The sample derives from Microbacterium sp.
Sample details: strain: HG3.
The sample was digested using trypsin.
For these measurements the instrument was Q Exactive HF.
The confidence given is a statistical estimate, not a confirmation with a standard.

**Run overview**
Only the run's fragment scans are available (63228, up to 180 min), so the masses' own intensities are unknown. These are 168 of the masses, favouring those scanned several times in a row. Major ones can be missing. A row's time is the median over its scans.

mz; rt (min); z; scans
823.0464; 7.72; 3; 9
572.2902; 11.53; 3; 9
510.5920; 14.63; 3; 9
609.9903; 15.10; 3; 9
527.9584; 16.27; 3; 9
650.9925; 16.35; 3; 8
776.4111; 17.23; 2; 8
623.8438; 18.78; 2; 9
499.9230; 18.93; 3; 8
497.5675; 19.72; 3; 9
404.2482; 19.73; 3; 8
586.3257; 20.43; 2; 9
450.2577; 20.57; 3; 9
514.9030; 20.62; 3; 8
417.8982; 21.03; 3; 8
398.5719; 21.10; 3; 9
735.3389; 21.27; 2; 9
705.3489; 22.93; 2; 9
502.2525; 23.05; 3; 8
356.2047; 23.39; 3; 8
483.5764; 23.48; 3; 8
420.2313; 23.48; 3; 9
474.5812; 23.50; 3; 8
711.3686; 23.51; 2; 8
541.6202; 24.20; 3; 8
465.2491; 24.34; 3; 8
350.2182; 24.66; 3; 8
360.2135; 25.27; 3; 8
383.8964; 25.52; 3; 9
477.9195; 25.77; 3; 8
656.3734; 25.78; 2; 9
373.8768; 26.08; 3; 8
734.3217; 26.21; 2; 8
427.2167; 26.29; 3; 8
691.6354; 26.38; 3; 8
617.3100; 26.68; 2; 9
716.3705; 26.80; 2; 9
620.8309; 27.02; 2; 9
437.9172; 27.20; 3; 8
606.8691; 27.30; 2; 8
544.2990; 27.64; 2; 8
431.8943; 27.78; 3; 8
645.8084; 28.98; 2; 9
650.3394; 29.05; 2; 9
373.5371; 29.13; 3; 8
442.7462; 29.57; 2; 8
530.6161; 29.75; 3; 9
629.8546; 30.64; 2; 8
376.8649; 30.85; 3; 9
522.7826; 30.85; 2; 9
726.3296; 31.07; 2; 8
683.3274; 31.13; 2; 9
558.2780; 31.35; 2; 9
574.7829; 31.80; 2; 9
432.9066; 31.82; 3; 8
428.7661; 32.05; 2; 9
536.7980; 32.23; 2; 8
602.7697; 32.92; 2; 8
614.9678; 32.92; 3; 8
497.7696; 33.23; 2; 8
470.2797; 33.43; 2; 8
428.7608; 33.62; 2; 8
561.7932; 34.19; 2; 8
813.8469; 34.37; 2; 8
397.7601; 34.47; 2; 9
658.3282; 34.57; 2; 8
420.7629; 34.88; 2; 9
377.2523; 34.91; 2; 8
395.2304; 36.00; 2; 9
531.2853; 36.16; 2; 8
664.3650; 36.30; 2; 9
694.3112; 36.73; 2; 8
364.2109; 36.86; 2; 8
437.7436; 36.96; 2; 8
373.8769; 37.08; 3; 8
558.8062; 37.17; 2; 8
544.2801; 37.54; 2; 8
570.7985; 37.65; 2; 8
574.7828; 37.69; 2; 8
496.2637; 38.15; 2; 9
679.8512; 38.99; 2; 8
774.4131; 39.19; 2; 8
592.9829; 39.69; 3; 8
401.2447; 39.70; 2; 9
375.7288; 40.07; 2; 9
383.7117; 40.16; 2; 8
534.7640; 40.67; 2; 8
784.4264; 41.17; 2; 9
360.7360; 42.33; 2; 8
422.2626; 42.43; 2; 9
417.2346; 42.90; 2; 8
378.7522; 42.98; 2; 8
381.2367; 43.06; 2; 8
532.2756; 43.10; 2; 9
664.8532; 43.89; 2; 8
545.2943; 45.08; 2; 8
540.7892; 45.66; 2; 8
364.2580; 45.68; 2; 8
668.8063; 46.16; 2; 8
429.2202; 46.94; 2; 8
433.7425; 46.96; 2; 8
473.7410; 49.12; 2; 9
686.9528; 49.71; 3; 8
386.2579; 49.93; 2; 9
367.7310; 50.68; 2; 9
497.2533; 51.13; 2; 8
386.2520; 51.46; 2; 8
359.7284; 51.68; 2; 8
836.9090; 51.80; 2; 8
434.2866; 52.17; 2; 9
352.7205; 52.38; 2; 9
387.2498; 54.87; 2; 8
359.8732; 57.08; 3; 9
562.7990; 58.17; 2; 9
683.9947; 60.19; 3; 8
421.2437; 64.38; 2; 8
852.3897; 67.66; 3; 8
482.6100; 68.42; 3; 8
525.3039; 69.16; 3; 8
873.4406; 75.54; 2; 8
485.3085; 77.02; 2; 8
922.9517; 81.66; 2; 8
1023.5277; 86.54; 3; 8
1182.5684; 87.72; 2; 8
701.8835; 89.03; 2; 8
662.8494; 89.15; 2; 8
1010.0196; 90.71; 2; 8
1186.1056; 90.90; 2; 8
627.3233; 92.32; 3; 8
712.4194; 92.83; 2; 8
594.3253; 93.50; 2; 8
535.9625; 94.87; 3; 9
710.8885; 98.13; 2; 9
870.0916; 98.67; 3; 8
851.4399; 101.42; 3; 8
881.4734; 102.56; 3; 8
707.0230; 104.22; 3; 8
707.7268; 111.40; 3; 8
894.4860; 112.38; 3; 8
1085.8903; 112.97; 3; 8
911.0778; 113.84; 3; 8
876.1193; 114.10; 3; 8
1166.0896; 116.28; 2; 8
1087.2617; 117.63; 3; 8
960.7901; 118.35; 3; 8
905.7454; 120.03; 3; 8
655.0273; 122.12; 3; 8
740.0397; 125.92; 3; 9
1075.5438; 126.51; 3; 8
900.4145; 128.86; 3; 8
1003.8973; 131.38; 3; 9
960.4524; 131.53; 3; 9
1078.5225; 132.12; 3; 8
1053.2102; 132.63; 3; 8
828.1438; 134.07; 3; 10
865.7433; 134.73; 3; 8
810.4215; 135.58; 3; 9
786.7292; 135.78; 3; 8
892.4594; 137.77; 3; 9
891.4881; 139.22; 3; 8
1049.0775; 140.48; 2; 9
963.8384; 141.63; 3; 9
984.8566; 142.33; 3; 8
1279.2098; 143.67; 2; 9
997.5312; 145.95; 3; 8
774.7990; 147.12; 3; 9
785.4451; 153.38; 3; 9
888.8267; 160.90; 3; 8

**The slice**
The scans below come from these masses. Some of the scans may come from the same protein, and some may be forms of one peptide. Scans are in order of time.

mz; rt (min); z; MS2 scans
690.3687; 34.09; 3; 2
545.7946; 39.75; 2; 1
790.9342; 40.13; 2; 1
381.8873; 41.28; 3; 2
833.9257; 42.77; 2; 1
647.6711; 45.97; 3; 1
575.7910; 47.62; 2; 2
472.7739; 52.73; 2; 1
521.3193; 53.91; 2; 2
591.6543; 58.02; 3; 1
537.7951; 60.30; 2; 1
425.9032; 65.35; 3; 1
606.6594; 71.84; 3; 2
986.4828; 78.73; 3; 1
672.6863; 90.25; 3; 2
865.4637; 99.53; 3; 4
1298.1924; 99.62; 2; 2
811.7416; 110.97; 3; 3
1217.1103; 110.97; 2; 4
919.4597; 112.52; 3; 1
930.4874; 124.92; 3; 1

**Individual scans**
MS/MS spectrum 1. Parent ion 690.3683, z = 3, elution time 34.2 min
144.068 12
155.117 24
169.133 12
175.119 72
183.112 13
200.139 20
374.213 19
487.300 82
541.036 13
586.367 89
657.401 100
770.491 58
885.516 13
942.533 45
Match: KAC[Carbamidomethyl]QGRPVTEGDLAVLAQR - firm
Protein: Transcriptional regulator NrdR (nrdR, A0ACD4BAF9, Microbacterium maritypicum)
Identified fragments:
144.068 12 unknown
155.117 24 unknown
169.133 12 unknown
175.119 72 y1
183.112 13 b2-NH3
200.139 20 b2
374.213 19 y3
487.300 82 y4
541.036 13 unknown
586.367 89 y5
657.401 100 y6
770.491 58 y7
885.516 13 y8
942.533 45 y9

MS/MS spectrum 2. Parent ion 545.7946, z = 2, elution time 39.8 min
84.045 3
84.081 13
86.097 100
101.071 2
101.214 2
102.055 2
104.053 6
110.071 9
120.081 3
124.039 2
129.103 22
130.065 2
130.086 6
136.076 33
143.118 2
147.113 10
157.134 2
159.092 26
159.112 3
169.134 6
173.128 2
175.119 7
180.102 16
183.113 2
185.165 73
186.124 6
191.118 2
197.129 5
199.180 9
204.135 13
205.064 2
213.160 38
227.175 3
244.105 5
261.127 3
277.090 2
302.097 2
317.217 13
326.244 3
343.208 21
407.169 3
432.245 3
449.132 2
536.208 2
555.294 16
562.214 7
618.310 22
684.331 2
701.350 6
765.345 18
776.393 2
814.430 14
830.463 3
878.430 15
Match: VLLM[Oxidation]GEDIGK - firm
Protein: 2-oxoisovalerate dehydrogenase subunit beta (F6W70_00385, A0A4Y4B4M5, Microbacterium maritypicum)
Identified fragments:
84.045 3 imm E-H2O
84.081 13 imm K-NH3
86.097 100 imm L/I
101.071 2 unknown
101.214 2 unknown
102.055 2 imm E
104.053 6 imm M
110.071 9 unknown
120.081 3 unknown
124.039 2 unknown
129.103 22 y1-H2O
130.065 2 unknown
130.086 6 y1-NH3
136.076 33 unknown
143.118 2 unknown
147.113 10 y1
157.134 2 unknown
159.092 26 unknown
159.112 3 unknown
169.134 6 unknown
173.128 2 unknown
175.119 7 unknown
180.102 16 unknown
183.113 2 unknown
185.165 73 a2
186.124 6 y2-H2O
191.118 2 unknown
197.129 5 unknown
199.180 9 int LL-CO
204.135 13 y2
205.064 2 int M[Oxidation]G
213.160 38 b2
227.175 3 int LL
244.105 5 unknown
261.127 3 int LM[Oxidation]
277.090 2 unknown
302.097 2 int GED
317.217 13 y3
326.244 3 b3
343.208 21 unknown
407.169 3 unknown
432.245 3 y4
449.132 2 int M[Oxidation]GED
536.208 2 unknown
555.294 16 unknown
562.214 7 unknown
618.310 22 y6
684.331 2 unknown
701.350 6 y7-CH4SO
765.345 18 y7
776.393 2 unknown
814.430 14 y8-CH4SO
830.463 3 unknown
878.430 15 y8

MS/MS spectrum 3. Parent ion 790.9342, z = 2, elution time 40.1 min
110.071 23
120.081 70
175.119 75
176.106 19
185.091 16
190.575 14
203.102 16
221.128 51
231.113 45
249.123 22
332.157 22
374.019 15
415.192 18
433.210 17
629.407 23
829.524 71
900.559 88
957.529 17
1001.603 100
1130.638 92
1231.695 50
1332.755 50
Match: FTTTETASLNVIKR - firm
Protein: Transcriptional regulator NrdR (nrdR, A0ACD4BAF9, Microbacterium maritypicum)
Identified fragments:
110.071 23 unknown
120.081 70 imm F
175.119 75 y1
176.106 19 unknown
185.091 16 int TT-H2O
190.575 14 unknown
203.102 16 int TT
221.128 51 a2
231.113 45 b2-H2O
249.123 22 b2
332.157 22 b3-H2O
374.019 15 unknown
415.192 18 unknown
433.210 17 b4-H2O
629.407 23 y5
829.524 71 y7
900.559 88 y8
957.529 17 unknown
1001.603 100 y9
1130.638 92 y10
1231.695 50 y11
1332.755 50 y12

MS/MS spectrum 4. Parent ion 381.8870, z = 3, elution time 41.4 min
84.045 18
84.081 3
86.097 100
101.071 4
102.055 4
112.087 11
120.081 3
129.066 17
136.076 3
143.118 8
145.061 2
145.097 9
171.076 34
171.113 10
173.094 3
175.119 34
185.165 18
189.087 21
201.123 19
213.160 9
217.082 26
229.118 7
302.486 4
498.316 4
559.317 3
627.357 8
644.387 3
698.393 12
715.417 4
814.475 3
Match: TDIVAEALRR - firm
Protein: HAD hydrolase-like protein (F6W70_16595, A0AAD3WZJ7, Microbacterium maritypicum)
Identified fragments:
84.045 18 imm E-H2O
84.081 3 unknown
86.097 100 imm L/I
101.071 4 unknown
102.055 4 imm E
112.087 11 imm R-NH3
120.081 3 unknown
129.066 17 unknown
136.076 3 unknown
143.118 8 int VA-CO
145.061 2 unknown
145.097 9 unknown
171.076 34 unknown
171.113 10 int VA
173.094 3 unknown
175.119 34 y1
185.165 18 int IV-CO
189.087 21 a2
201.123 19 int DI-CO
213.160 9 int IV
217.082 26 b2
229.118 7 int DI
302.486 4 unknown
498.316 4 y4-NH3
559.317 3 unknown
627.357 8 y5-NH3
644.387 3 y5
698.393 12 y6-NH3
715.417 4 y6
814.475 3 y7

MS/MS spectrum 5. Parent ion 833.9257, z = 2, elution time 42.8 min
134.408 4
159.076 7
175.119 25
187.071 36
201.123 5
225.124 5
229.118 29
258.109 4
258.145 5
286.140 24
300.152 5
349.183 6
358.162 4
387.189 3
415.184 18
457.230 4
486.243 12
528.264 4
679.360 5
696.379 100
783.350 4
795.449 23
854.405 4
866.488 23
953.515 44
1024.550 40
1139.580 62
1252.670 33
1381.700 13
Match: GEVELDASAVPLHSSR - firm
Protein: 2-oxoisovalerate dehydrogenase subunit beta (F6W70_00385, A0A4Y4B4M5, Microbacterium maritypicum)
Identified fragments:
134.408 4 unknown
159.076 7 a2
175.119 25 y1
187.071 36 b2
201.123 5 int EV-CO
225.124 5 unknown
229.118 29 int EV
258.109 4 unknown
258.145 5 a3
286.140 24 b3
300.152 5 unknown
349.183 6 y3
358.162 4 int EVE
387.189 3 a4
415.184 18 b4
457.230 4 int VELD
486.243 12 y4
528.264 4 b5
679.360 5 y6-NH3
696.379 100 y6
783.350 4 b8-H2O
795.449 23 y7
854.405 4 unknown
866.488 23 y8
953.515 44 y9
1024.550 40 y10
1139.580 62 y11
1252.670 33 y12
1381.700 13 y13

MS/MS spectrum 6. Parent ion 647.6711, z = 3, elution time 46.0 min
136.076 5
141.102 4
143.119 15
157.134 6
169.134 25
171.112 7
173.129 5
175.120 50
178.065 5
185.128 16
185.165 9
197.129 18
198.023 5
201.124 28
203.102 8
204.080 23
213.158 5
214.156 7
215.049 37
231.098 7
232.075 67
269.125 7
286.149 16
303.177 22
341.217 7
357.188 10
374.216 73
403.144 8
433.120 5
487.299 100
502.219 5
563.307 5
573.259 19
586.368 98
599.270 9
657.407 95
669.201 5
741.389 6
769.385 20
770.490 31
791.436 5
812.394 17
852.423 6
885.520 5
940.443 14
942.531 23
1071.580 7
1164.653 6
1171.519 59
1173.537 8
Compared with scan 1, this peptide measures about 128.09 Da lighter. Shared peaks include scan 1's y1, y3, y4, y5, y6, y7, y8 and y9.
Match: AC[Carbamidomethyl]QGRPVTEGDLAVLAQR - firm
Protein: Transcriptional regulator NrdR (nrdR, A0ACD4BAF9, Microbacterium maritypicum)
Identified fragments:
136.076 5 unknown
141.102 4 unknown
143.119 15 int AV-CO
157.134 6 int LA-CO
169.134 25 int PV-CO
171.112 7 int AV
173.129 5 int VT-CO
175.120 50 y1
178.065 5 unknown
185.128 16 int LA
185.165 9 int VL-CO
197.129 18 int PV
198.023 5 unknown
201.124 28 int VT
203.102 8 int TE-CO
204.080 23 a2
213.158 5 int VL
214.156 7 unknown
215.049 37 unknown
231.098 7 int TE
232.075 67 b2
269.125 7 unknown
286.149 16 y2-NH3
303.177 22 y2
341.217 7 unknown
357.188 10 y3-NH3
374.216 73 y3
403.144 8 int TEGD
433.120 5 unknown
487.299 100 y4
502.219 5 int C[Carbamidomethyl]QGR
563.307 5 unknown
573.259 19 b5
586.368 98 y5
599.270 9 int PVTEGD
657.407 95 y6
669.201 5 unknown
741.389 6 a7
769.385 20 b7
770.490 31 y7
791.436 5 y15 2+
812.394 17 unknown
852.423 6 b8-H2O
885.520 5 y8
940.443 14 unknown
942.531 23 y9
1071.580 7 y10
1164.653 6 unknown
1171.519 59 b11
1173.537 8 unknown

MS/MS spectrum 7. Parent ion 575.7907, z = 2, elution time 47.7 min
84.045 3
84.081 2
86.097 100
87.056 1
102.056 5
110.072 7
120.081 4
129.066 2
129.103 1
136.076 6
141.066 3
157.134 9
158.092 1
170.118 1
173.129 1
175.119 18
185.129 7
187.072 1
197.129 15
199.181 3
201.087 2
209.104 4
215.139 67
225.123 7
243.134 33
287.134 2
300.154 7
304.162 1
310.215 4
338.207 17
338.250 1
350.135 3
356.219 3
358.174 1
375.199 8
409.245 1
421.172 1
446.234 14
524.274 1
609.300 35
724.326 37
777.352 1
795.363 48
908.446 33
Match: ELLADYAAER - firm
Protein: Sigma-70 family RNA polymerase sigma factor (NMQ05_11200, A0ACD4BC03, Microbacterium maritypicum)
Identified fragments:
84.045 3 imm E-H2O
84.081 2 unknown
86.097 100 imm L/I
87.056 1 unknown
102.056 5 a1
110.072 7 unknown
120.081 4 unknown
129.066 2 unknown
129.103 1 unknown
136.076 6 imm Y
141.066 3 unknown
157.134 9 int LA-CO
158.092 1 y1-NH3
170.118 1 unknown
173.129 1 unknown
175.119 18 y1
185.129 7 int LA
187.072 1 int AD
197.129 15 unknown
199.181 3 unknown
201.087 2 int AE
209.104 4 unknown
215.139 67 a2
225.123 7 b2-H2O
243.134 33 b2
287.134 2 y2-NH3
300.154 7 int LAD
304.162 1 y2
310.215 4 unknown
338.207 17 b3-H2O
338.250 1 unknown
350.135 3 int ADY
356.219 3 b3
358.174 1 y3-NH3
375.199 8 y3
409.245 1 b4-H2O
421.172 1 int ADYA
446.234 14 y4
524.274 1 b5-H2O
609.300 35 y5
724.326 37 y6
777.352 1 y7-H2O
795.363 48 y7
908.446 33 y8

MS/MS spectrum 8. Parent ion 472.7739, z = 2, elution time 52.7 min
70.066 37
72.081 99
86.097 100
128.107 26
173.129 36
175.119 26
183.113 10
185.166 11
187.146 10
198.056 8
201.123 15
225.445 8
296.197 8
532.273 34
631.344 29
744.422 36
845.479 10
Match: VTLVDLER - firm
Identified fragments:
70.066 37 unknown
72.081 99 imm V
86.097 100 imm L/I
128.107 26 unknown
173.129 36 a2
175.119 26 y1
183.113 10 b2-H2O
185.166 11 unknown
187.146 10 unknown
198.056 8 unknown
201.123 15 b2
225.445 8 unknown
296.197 8 b3-H2O
532.273 34 y4
631.344 29 y5
744.422 36 y6
845.479 10 y7

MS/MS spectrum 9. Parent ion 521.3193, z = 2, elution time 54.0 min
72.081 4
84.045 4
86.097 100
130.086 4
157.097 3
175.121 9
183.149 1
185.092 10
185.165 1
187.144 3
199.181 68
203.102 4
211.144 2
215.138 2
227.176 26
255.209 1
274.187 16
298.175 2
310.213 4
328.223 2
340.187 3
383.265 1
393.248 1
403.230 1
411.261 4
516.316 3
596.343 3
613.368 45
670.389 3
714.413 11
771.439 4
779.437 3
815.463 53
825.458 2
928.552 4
Match: LLTTPLEVR - firm
Protein: Mandelate racemase/muconate lactonizing enzyme family protein (NMQ05_06040, A0ACD4B9G3, Microbacterium maritypicum)
Identified fragments:
72.081 4 imm V
84.045 4 imm E-H2O
86.097 100 imm L/I
130.086 4 unknown
157.097 3 unknown
175.121 9 y1
183.149 1 int PL-CO
185.092 10 int TT-H2O
185.165 1 unknown
187.144 3 int LT-CO
199.181 68 a2
203.102 4 int TT
211.144 2 int PL
215.138 2 int LT
227.176 26 b2
255.209 1 unknown
274.187 16 y2
298.175 2 unknown
310.213 4 b3-H2O
328.223 2 b3
340.187 3 int PLE
383.265 1 unknown
393.248 1 unknown
403.230 1 y3
411.261 4 b4-H2O
516.316 3 y4
596.343 3 y5-NH3
613.368 45 y5
670.389 3 unknown
714.413 11 y6
771.439 4 unknown
779.437 3 unknown
815.463 53 y7
825.458 2 unknown
928.552 4 y8

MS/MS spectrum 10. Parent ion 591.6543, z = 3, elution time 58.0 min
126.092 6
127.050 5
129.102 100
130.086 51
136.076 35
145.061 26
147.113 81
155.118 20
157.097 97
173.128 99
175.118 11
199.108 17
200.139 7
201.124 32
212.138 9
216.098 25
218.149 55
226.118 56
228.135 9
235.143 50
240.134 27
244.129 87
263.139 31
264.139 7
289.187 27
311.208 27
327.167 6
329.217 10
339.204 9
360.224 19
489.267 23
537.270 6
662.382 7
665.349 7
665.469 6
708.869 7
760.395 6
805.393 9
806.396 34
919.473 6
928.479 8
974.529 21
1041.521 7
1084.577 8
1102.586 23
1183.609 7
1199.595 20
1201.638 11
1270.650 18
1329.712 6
Match: VGSLSGAVQTLRDEAAAK - firm
Identified fragments:
126.092 6 unknown
127.050 5 int GS-H2O
129.102 100 a2
130.086 51 y1-NH3
136.076 35 unknown
145.061 26 int GS
147.113 81 y1
155.118 20 unknown
157.097 97 b2
173.128 99 unknown
175.118 11 unknown
199.108 17 unknown
200.139 7 y2-H2O
201.124 32 y2-NH3
212.138 9 unknown
216.098 25 int SGA
218.149 55 y2
226.118 56 b3-H2O
228.135 9 int VQ
235.143 50 unknown
240.134 27 unknown
244.129 87 b3
263.139 31 unknown
264.139 7 unknown
289.187 27 y3
311.208 27 unknown
327.167 6 unknown
329.217 10 unknown
339.204 9 b4-H2O
360.224 19 y4
489.267 23 y5
537.270 6 unknown
662.382 7 unknown
665.349 7 unknown
665.469 6 unknown
708.869 7 y14 2+
760.395 6 y7
805.393 9 unknown
806.396 34 unknown
919.473 6 unknown
928.479 8 unknown
974.529 21 y9
1041.521 7 unknown
1084.577 8 y10-H2O
1102.586 23 y10
1183.609 7 unknown
1199.595 20 unknown
1201.638 11 unknown
1270.650 18 unknown
1329.712 6 y13

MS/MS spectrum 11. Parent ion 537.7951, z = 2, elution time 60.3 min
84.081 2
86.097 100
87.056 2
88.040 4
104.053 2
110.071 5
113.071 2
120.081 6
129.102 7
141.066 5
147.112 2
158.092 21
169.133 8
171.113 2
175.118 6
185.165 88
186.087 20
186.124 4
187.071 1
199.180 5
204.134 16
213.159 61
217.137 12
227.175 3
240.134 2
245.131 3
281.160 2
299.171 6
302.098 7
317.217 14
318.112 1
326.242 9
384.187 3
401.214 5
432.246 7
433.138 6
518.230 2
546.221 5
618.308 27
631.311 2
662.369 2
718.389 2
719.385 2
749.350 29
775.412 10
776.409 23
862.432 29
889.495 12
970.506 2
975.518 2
Against scan 2, this peptide measures about 16.00 Da lighter. Shared peaks include scan 2's b2, b3, y1, y2, y3, y4 and y6. Shifted by that mass: scan 2's y7 to 749.350, y8 to 862.432.
Match: VLLMGEDIGK - firm
Protein: 2-oxoisovalerate dehydrogenase subunit beta (F6W70_00385, A0A4Y4B4M5, Microbacterium maritypicum)
Identified fragments:
84.081 2 imm K-NH3
86.097 100 imm L/I
87.056 2 unknown
88.040 4 imm D
104.053 2 imm M
110.071 5 unknown
113.071 2 unknown
120.081 6 unknown
129.102 7 y1-H2O
141.066 5 unknown
147.112 2 y1
158.092 21 unknown
169.133 8 unknown
171.113 2 int IG
175.118 6 unknown
185.165 88 a2
186.087 20 unknown
186.124 4 y2-H2O
187.071 1 int GE
199.180 5 int LL-CO
204.134 16 y2
213.159 61 b2
217.137 12 int LM-CO
227.175 3 int LL
240.134 2 unknown
245.131 3 int LM
281.160 2 unknown
299.171 6 unknown
302.098 7 int GED
317.217 14 y3
318.112 1 int MGE
326.242 9 b3
384.187 3 unknown
401.214 5 unknown
432.246 7 y4
433.138 6 int MGED
518.230 2 unknown
546.221 5 unknown
618.308 27 y6
631.311 2 unknown
662.369 2 unknown
718.389 2 unknown
719.385 2 unknown
749.350 29 y7
775.412 10 unknown
776.409 23 unknown
862.432 29 y8
889.495 12 unknown
970.506 2 unknown
975.518 2 y9

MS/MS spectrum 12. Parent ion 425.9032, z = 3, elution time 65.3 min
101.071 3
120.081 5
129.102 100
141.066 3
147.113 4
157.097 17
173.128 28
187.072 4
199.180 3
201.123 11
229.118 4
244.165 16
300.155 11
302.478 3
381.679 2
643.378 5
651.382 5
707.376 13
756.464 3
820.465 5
Match: GVADLLDAVM[Oxidation]KK - good
Identified fragments:
101.071 3 unknown
120.081 5 unknown
129.102 100 a2
141.066 3 unknown
147.113 4 y1
157.097 17 b2
173.128 28 unknown
187.072 4 int AD
199.180 3 unknown
201.123 11 int DL-CO
229.118 4 int DL
244.165 16 unknown
300.155 11 int ADL
302.478 3 unknown
381.679 2 unknown
643.378 5 y6-CH4SO
651.382 5 unknown
707.376 13 y6
756.464 3 y7-CH4SO
820.465 5 y7

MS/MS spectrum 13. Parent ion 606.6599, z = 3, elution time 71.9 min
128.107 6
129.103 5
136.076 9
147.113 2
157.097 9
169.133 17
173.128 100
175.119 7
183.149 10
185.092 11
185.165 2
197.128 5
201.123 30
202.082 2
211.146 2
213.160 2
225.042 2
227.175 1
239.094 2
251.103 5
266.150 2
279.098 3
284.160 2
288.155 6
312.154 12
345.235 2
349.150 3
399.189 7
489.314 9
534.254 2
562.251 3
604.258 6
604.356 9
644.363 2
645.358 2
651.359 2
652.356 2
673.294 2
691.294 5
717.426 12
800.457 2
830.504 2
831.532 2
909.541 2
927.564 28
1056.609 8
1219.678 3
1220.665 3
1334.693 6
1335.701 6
Match: SLSPVDYEPILDSVRK - tentative; or SISPVDYEPILDSVRK - tentative
Protein: 2-oxoisovalerate dehydrogenase subunit beta (F6W70_00385, A0A4Y4B4M5, Microbacterium maritypicum)
Identified fragments (top candidate):
128.107 6 unknown
129.103 5 y1-H2O
136.076 9 imm Y
147.113 2 y1
157.097 9 int SP-CO
169.133 17 int PV-CO
173.128 100 a2
175.119 7 unknown
183.149 10 int PI-CO
185.092 11 int SP
185.165 2 unknown
197.128 5 int PV
201.123 30 b2
202.082 2 unknown
211.146 2 int PI
213.160 2 unknown
225.042 2 unknown
227.175 1 int IL
239.094 2 unknown
251.103 5 int DY-CO
266.150 2 int SPV-H2O
279.098 3 int DY
284.160 2 int SPV
288.155 6 b3
312.154 12 int PVD
345.235 2 unknown
349.150 3 unknown
399.189 7 int SPVD
489.314 9 y4
534.254 2 unknown
562.251 3 unknown
604.258 6 int PVDYE
604.356 9 unknown
644.363 2 unknown
645.358 2 unknown
651.359 2 unknown
652.356 2 unknown
673.294 2 unknown
691.294 5 unknown
717.426 12 y6
800.457 2 unknown
830.504 2 y7
831.532 2 unknown
909.541 2 y8-H2O
927.564 28 y8
1056.609 8 y9
1219.678 3 y10
1220.665 3 unknown
1334.693 6 y11
1335.701 6 y11 13C

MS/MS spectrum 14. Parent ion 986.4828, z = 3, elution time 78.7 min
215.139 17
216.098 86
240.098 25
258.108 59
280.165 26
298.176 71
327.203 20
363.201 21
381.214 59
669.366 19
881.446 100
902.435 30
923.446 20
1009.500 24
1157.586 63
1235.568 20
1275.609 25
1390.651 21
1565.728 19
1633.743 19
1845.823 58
Match: EQPVTTIELTPDSGVDEHQPDYAFIR - good
Identified fragments:
215.139 17 int TI
216.098 86 unknown
240.098 25 b2-H2O
258.108 59 b2
280.165 26 int PVT-H2O
298.176 71 int PVT
327.203 20 unknown
363.201 21 unknown
381.214 59 unknown
669.366 19 y5
881.446 100 y7
902.435 30 unknown
923.446 20 unknown
1009.500 24 y8
1157.586 63 unknown
1235.568 20 unknown
1275.609 25 y10
1390.651 21 y11
1565.728 19 unknown
1633.743 19 y14
1845.823 58 y16

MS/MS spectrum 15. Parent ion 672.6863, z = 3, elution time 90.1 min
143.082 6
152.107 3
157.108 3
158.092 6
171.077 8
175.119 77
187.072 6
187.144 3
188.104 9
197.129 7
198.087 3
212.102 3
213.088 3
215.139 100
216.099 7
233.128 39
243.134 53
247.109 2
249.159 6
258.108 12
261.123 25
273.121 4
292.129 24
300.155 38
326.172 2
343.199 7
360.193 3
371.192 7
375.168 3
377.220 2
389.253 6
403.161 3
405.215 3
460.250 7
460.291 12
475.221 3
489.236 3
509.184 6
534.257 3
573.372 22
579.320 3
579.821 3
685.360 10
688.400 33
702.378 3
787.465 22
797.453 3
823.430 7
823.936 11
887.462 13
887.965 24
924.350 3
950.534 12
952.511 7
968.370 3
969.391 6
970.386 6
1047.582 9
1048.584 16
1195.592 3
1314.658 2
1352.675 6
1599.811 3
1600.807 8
Match: LEGAYLPDADRILEAVDR - firm
Protein: 2-oxoisovalerate dehydrogenase subunit beta (F6W70_00385, A0A4Y4B4M5, Microbacterium maritypicum)
Identified fragments:
143.082 6 unknown
152.107 3 unknown
157.108 3 y1-H2O
158.092 6 y1-NH3
171.077 8 unknown
175.119 77 y1
187.072 6 int EG
187.144 3 unknown
188.104 9 unknown
197.129 7 unknown
198.087 3 unknown
212.102 3 unknown
213.088 3 int PD
215.139 100 a2
216.099 7 unknown
233.128 39 unknown
243.134 53 b2
247.109 2 unknown
249.159 6 unknown
258.108 12 int EGA
261.123 25 unknown
273.121 4 y2-NH3
292.129 24 int GAY
300.155 38 b3
326.172 2 int LPD
343.199 7 a4
360.193 3 unknown
371.192 7 b4
375.168 3 unknown
377.220 2 unknown
389.253 6 unknown
403.161 3 unknown
405.215 3 int GAYL
460.250 7 y4
460.291 12 unknown
475.221 3 unknown
489.236 3 int YLPD
509.184 6 unknown
534.257 3 b5
573.372 22 unknown
579.320 3 y10 2+
579.821 3 y10 2+ 13C
685.360 10 y12 2+
688.400 33 unknown
702.378 3 y6
787.465 22 unknown
797.453 3 y7-H2O
823.430 7 y14 2+
823.936 11 y14 2+ 13C
887.462 13 y16 2+
887.965 24 y16 2+ 13C
924.350 3 unknown
950.534 12 unknown
952.511 7 unknown
968.370 3 unknown
969.391 6 unknown
970.386 6 unknown
1047.582 9 unknown
1048.584 16 unknown
1195.592 3 unknown
1314.658 2 b12
1352.675 6 y12-NH3
1599.811 3 unknown
1600.807 8 unknown

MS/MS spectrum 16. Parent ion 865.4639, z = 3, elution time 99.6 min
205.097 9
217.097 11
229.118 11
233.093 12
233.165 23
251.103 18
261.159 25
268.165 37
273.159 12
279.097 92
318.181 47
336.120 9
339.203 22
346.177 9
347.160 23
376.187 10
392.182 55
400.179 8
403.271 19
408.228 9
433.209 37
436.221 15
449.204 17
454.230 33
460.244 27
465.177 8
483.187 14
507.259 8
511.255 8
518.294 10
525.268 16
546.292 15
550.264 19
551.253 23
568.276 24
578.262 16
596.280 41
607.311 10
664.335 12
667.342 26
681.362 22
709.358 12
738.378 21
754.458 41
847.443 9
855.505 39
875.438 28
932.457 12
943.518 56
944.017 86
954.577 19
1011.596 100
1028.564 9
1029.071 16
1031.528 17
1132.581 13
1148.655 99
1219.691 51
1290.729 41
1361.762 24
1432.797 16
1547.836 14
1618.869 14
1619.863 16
Match: YDLFGIPAVADAAAAHGVTPAQAVLR - firm
Identified fragments:
205.097 9 int FG
217.097 11 unknown
229.118 11 int DL
233.093 12 unknown
233.165 23 int LF-CO
251.103 18 a2
261.159 25 int LF
268.165 37 int GIP
273.159 12 unknown
279.097 92 b2
318.181 47 int LFG
336.120 9 unknown
339.203 22 int GIPA
346.177 9 unknown
347.160 23 unknown
376.187 10 int DLF
392.182 55 b3
400.179 8 unknown
403.271 19 unknown
408.228 9 unknown
433.209 37 int DLFG
436.221 15 unknown
449.204 17 unknown
454.230 33 int PAVAD
460.244 27 unknown
465.177 8 unknown
483.187 14 unknown
507.259 8 unknown
511.255 8 unknown
518.294 10 unknown
525.268 16 int PAVADA
546.292 15 unknown
550.264 19 unknown
551.253 23 unknown
568.276 24 unknown
578.262 16 b5-H2O
596.280 41 unknown
607.311 10 unknown
664.335 12 unknown
667.342 26 unknown
681.362 22 a6
709.358 12 b6
738.378 21 unknown
754.458 41 y7
847.443 9 unknown
855.505 39 y8
875.438 28 unknown
932.457 12 unknown
943.518 56 y20 2+
944.017 86 y20 2+ 13C
954.577 19 y9
1011.596 100 y10
1028.564 9 y22 2+
1029.071 16 y22 2+ 13C
1031.528 17 unknown
1132.581 13 unknown
1148.655 99 y11
1219.691 51 y12
1290.729 41 y13
1361.762 24 y14
1432.797 16 y15
1547.836 14 y16
1618.869 14 y17
1619.863 16 y17 13C

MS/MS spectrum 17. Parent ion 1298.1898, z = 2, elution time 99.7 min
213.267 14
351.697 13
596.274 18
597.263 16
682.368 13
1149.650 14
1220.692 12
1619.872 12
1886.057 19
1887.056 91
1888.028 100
Match: YDLFGIPAVADAAAAHGVTPAQ[Deamidated]AVLR - tentative
Identified fragments:
213.267 14 unknown
351.697 13 unknown
596.274 18 b5
597.263 16 unknown
682.368 13 unknown
1149.650 14 y11
1220.692 12 y12
1619.872 12 y17
1886.057 19 unknown
1887.056 91 unknown
1888.028 100 unknown

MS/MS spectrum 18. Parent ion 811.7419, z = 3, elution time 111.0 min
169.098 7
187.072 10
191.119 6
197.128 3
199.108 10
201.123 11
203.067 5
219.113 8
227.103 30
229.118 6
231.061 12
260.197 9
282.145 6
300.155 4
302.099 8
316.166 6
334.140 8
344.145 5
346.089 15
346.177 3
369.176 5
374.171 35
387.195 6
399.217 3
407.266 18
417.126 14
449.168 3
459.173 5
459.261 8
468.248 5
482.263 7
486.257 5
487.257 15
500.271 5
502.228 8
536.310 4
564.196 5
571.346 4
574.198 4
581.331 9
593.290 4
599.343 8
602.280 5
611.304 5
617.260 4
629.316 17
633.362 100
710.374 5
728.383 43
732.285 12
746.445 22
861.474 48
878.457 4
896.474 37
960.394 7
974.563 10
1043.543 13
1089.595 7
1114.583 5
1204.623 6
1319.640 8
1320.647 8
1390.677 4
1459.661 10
Match: VPTTSIEPAFADDDIDIPEFLK - firm
Identified fragments:
169.098 7 int PA
187.072 10 int AD
191.119 6 int AF-CO
197.128 3 b2
199.108 10 int PT
201.123 11 int SI
203.067 5 int DD-CO
219.113 8 int AF
227.103 30 int EP
229.118 6 int DI
231.061 12 int DD
260.197 9 y2
282.145 6 int PTT-H2O
300.155 4 int PTT
302.099 8 int ADD
316.166 6 int PAF
334.140 8 int FAD
344.145 5 int DDI
346.089 15 int DDD
346.177 3 unknown
369.176 5 unknown
374.171 35 int PEF
387.195 6 unknown
399.217 3 unknown
407.266 18 y3
417.126 14 int ADDD
449.168 3 int FADD
459.173 5 int DDDI
459.261 8 unknown
468.248 5 b5-H2O
482.263 7 unknown
486.257 5 b5
487.257 15 int IPEF
500.271 5 int PTTSI
502.228 8 int PAFAD
536.310 4 y4
564.196 5 unknown
571.346 4 a6
574.198 4 unknown
581.331 9 b6-H2O
593.290 4 unknown
599.343 8 b6
602.280 5 unknown
611.304 5 unknown
617.260 4 int PAFADD
629.316 17 int PTTSIE
633.362 100 y5
710.374 5 b7-H2O
728.383 43 b7
732.285 12 unknown
746.445 22 y6
861.474 48 y7
878.457 4 b9-H2O
896.474 37 b9
960.394 7 unknown
974.563 10 y8
1043.543 13 b10
1089.595 7 y9
1114.583 5 b11
1204.623 6 y10
1319.640 8 y11
1320.647 8 y11 13C
1390.677 4 y12
1459.661 10 b14

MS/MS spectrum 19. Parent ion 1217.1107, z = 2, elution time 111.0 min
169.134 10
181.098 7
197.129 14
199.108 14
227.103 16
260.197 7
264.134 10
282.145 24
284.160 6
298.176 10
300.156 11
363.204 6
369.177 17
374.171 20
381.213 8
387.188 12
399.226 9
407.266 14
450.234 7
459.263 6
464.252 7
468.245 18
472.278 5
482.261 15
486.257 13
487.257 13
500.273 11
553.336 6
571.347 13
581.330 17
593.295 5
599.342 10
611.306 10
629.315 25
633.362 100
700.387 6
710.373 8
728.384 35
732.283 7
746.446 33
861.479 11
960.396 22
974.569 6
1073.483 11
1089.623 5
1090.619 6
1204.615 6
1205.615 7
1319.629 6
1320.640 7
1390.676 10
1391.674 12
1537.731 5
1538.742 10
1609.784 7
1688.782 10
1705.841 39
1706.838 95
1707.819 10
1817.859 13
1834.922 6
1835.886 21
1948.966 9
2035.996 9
Same neutral mass as scan 18, in a different charge state and at about the same time. Shared peaks include scan 18's y2, y3, y5, y6, y7, y10, y11 and y12.
Match: VPTTSIEPAFADDDIDIPEFLK - firm
Identified fragments:
169.134 10 a2
181.098 7 int PT-H2O
197.129 14 b2
199.108 14 int PT
227.103 16 int EP
260.197 7 y2
264.134 10 unknown
282.145 24 int PTT-H2O
284.160 6 unknown
298.176 10 b3
300.156 11 int PTT
363.204 6 unknown
369.177 17 unknown
374.171 20 int PEF
381.213 8 b4-H2O
387.188 12 int PTTS
399.226 9 b4
407.266 14 y3
450.234 7 unknown
459.263 6 unknown
464.252 7 unknown
468.245 18 b5-H2O
472.278 5 unknown
482.261 15 unknown
486.257 13 b5
487.257 13 int IPEF
500.273 11 int PTTSI
553.336 6 unknown
571.347 13 a6
581.330 17 b6-H2O
593.295 5 unknown
599.342 10 b6
611.306 10 unknown
629.315 25 int PTTSIE
633.362 100 y5
700.387 6 a7
710.373 8 b7-H2O
728.384 35 b7
732.283 7 unknown
746.446 33 y6
861.479 11 y7
960.396 22 unknown
974.569 6 unknown
1073.483 11 unknown
1089.623 5 unknown
1090.619 6 unknown
1204.615 6 y10
1205.615 7 y10 13C
1319.629 6 y11
1320.640 7 y11 13C
1390.676 10 y12
1391.674 12 y12 13C
1537.731 5 y13
1538.742 10 unknown
1609.784 7 unknown
1688.782 10 unknown
1705.841 39 y15
1706.838 95 unknown
1707.819 10 unknown
1817.859 13 y16-NH3
1834.922 6 unknown
1835.886 21 unknown
1948.966 9 unknown
2035.996 9 unknown

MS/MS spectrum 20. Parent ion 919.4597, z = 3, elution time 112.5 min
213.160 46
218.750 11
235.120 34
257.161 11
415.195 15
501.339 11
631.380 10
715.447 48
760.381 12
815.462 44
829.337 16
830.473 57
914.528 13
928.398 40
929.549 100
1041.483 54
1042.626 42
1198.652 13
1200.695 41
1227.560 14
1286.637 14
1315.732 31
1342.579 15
Match: PHSPYSC[Carbamidomethyl]VLWDVDGTIVDASVGILR - firm
Protein: HAD hydrolase-like protein (F6W70_16595, A0AAD3WZJ7, Microbacterium maritypicum)
Identified fragments:
213.160 46 int VL
218.750 11 unknown
235.120 34 b2
257.161 11 unknown
415.195 15 int LWD
501.339 11 unknown
631.380 10 unknown
715.447 48 y7
760.381 12 unknown
815.462 44 unknown
829.337 16 b7
830.473 57 y8
914.528 13 unknown
928.398 40 b8
929.549 100 y9
1041.483 54 b9
1042.626 42 y10
1198.652 13 unknown
1200.695 41 y12
1227.560 14 b10
1286.637 14 unknown
1315.732 31 y13
1342.579 15 b11

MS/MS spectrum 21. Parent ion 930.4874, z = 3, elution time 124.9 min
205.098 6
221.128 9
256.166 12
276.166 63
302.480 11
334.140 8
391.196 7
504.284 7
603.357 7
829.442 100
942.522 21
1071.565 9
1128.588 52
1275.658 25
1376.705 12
Match: IAAASLEQTGLTAWTFGELPEVLDTR - good
Identified fragments:
205.098 6 int FG
221.128 9 unknown
256.166 12 b3
276.166 63 y2
302.480 11 unknown
334.140 8 int FGE
391.196 7 y3
504.284 7 y4
603.357 7 unknown
829.442 100 y7
942.522 21 y8
1071.565 9 y9
1128.588 52 y10
1275.658 25 y11
1376.705 12 y12

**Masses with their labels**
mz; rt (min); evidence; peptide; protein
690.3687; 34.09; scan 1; KAC[Carbamidomethyl]QGRPVTEGDLAVLAQR; nrdR
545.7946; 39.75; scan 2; VLLM[Oxidation]GEDIGK; 2-oxoisovalerate dehydrogenase subunit beta (A0A4Y4B4M5)
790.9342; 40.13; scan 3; FTTTETASLNVIKR; nrdR
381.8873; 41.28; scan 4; TDIVAEALRR; HAD hydrolase-like protein (A0AAD3WZJ7)
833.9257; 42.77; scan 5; GEVELDASAVPLHSSR; 2-oxoisovalerate dehydrogenase subunit beta (A0A4Y4B4M5)
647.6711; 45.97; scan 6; AC[Carbamidomethyl]QGRPVTEGDLAVLAQR; nrdR
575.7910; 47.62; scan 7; ELLADYAAER; Sigma-70 family RNA polymerase sigma factor (A0ACD4BC03)
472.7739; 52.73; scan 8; VTLVDLER; -
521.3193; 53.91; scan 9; LLTTPLEVR; Mandelate racemase/muconate lactonizing enzyme family protein (A0ACD4B9G3)
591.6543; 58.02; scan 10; VGSLSGAVQTLRDEAAAK; -
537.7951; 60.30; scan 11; VLLMGEDIGK; 2-oxoisovalerate dehydrogenase subunit beta (A0A4Y4B4M5)
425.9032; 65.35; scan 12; GVADLLDAVM[Oxidation]KK; -
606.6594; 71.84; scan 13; SLSPVDYEPILDSVRK (I or L uncertain); 2-oxoisovalerate dehydrogenase subunit beta (A0A4Y4B4M5)
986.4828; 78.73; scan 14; EQPVTTIELTPDSGVDEHQPDYAFIR; -
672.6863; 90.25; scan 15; LEGAYLPDADRILEAVDR; 2-oxoisovalerate dehydrogenase subunit beta (A0A4Y4B4M5)
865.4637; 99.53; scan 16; YDLFGIPAVADAAAAHGVTPAQAVLR; -
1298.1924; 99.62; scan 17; YDLFGIPAVADAAAAHGVTPAQ[Deamidated]AVLR (only a guess); -
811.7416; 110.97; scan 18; VPTTSIEPAFADDDIDIPEFLK; -
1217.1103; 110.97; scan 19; VPTTSIEPAFADDDIDIPEFLK; -
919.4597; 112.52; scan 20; PHSPYSC[Carbamidomethyl]VLWDVDGTIVDASVGILR; HAD hydrolase-like protein (A0AAD3WZJ7)
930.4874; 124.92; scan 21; IAAASLEQTGLTAWTFGELPEVLDTR; -

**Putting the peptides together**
- Scans 1, 3 and 6: 3 peptides of Transcriptional regulator NrdR (nrdR, A0ACD4BAF9, Microbacterium maritypicum). These scans cover residues 38-51 and 69-87 of its 156 residues.
- Scans 2, 5, 11, 13 and 15: 4 peptides of 2-oxoisovalerate dehydrogenase subunit beta (F6W70_00385, A0A4Y4B4M5, Microbacterium maritypicum). These scans cover residues 26-35, 183-198, 239-254 and 305-322 of its 326 residues.
- Scans 4 and 20: 2 peptides of HAD hydrolase-like protein (F6W70_16595, A0AAD3WZJ7, Microbacterium maritypicum). These scans cover residues 2-26 and 149-158 of its 221 residues.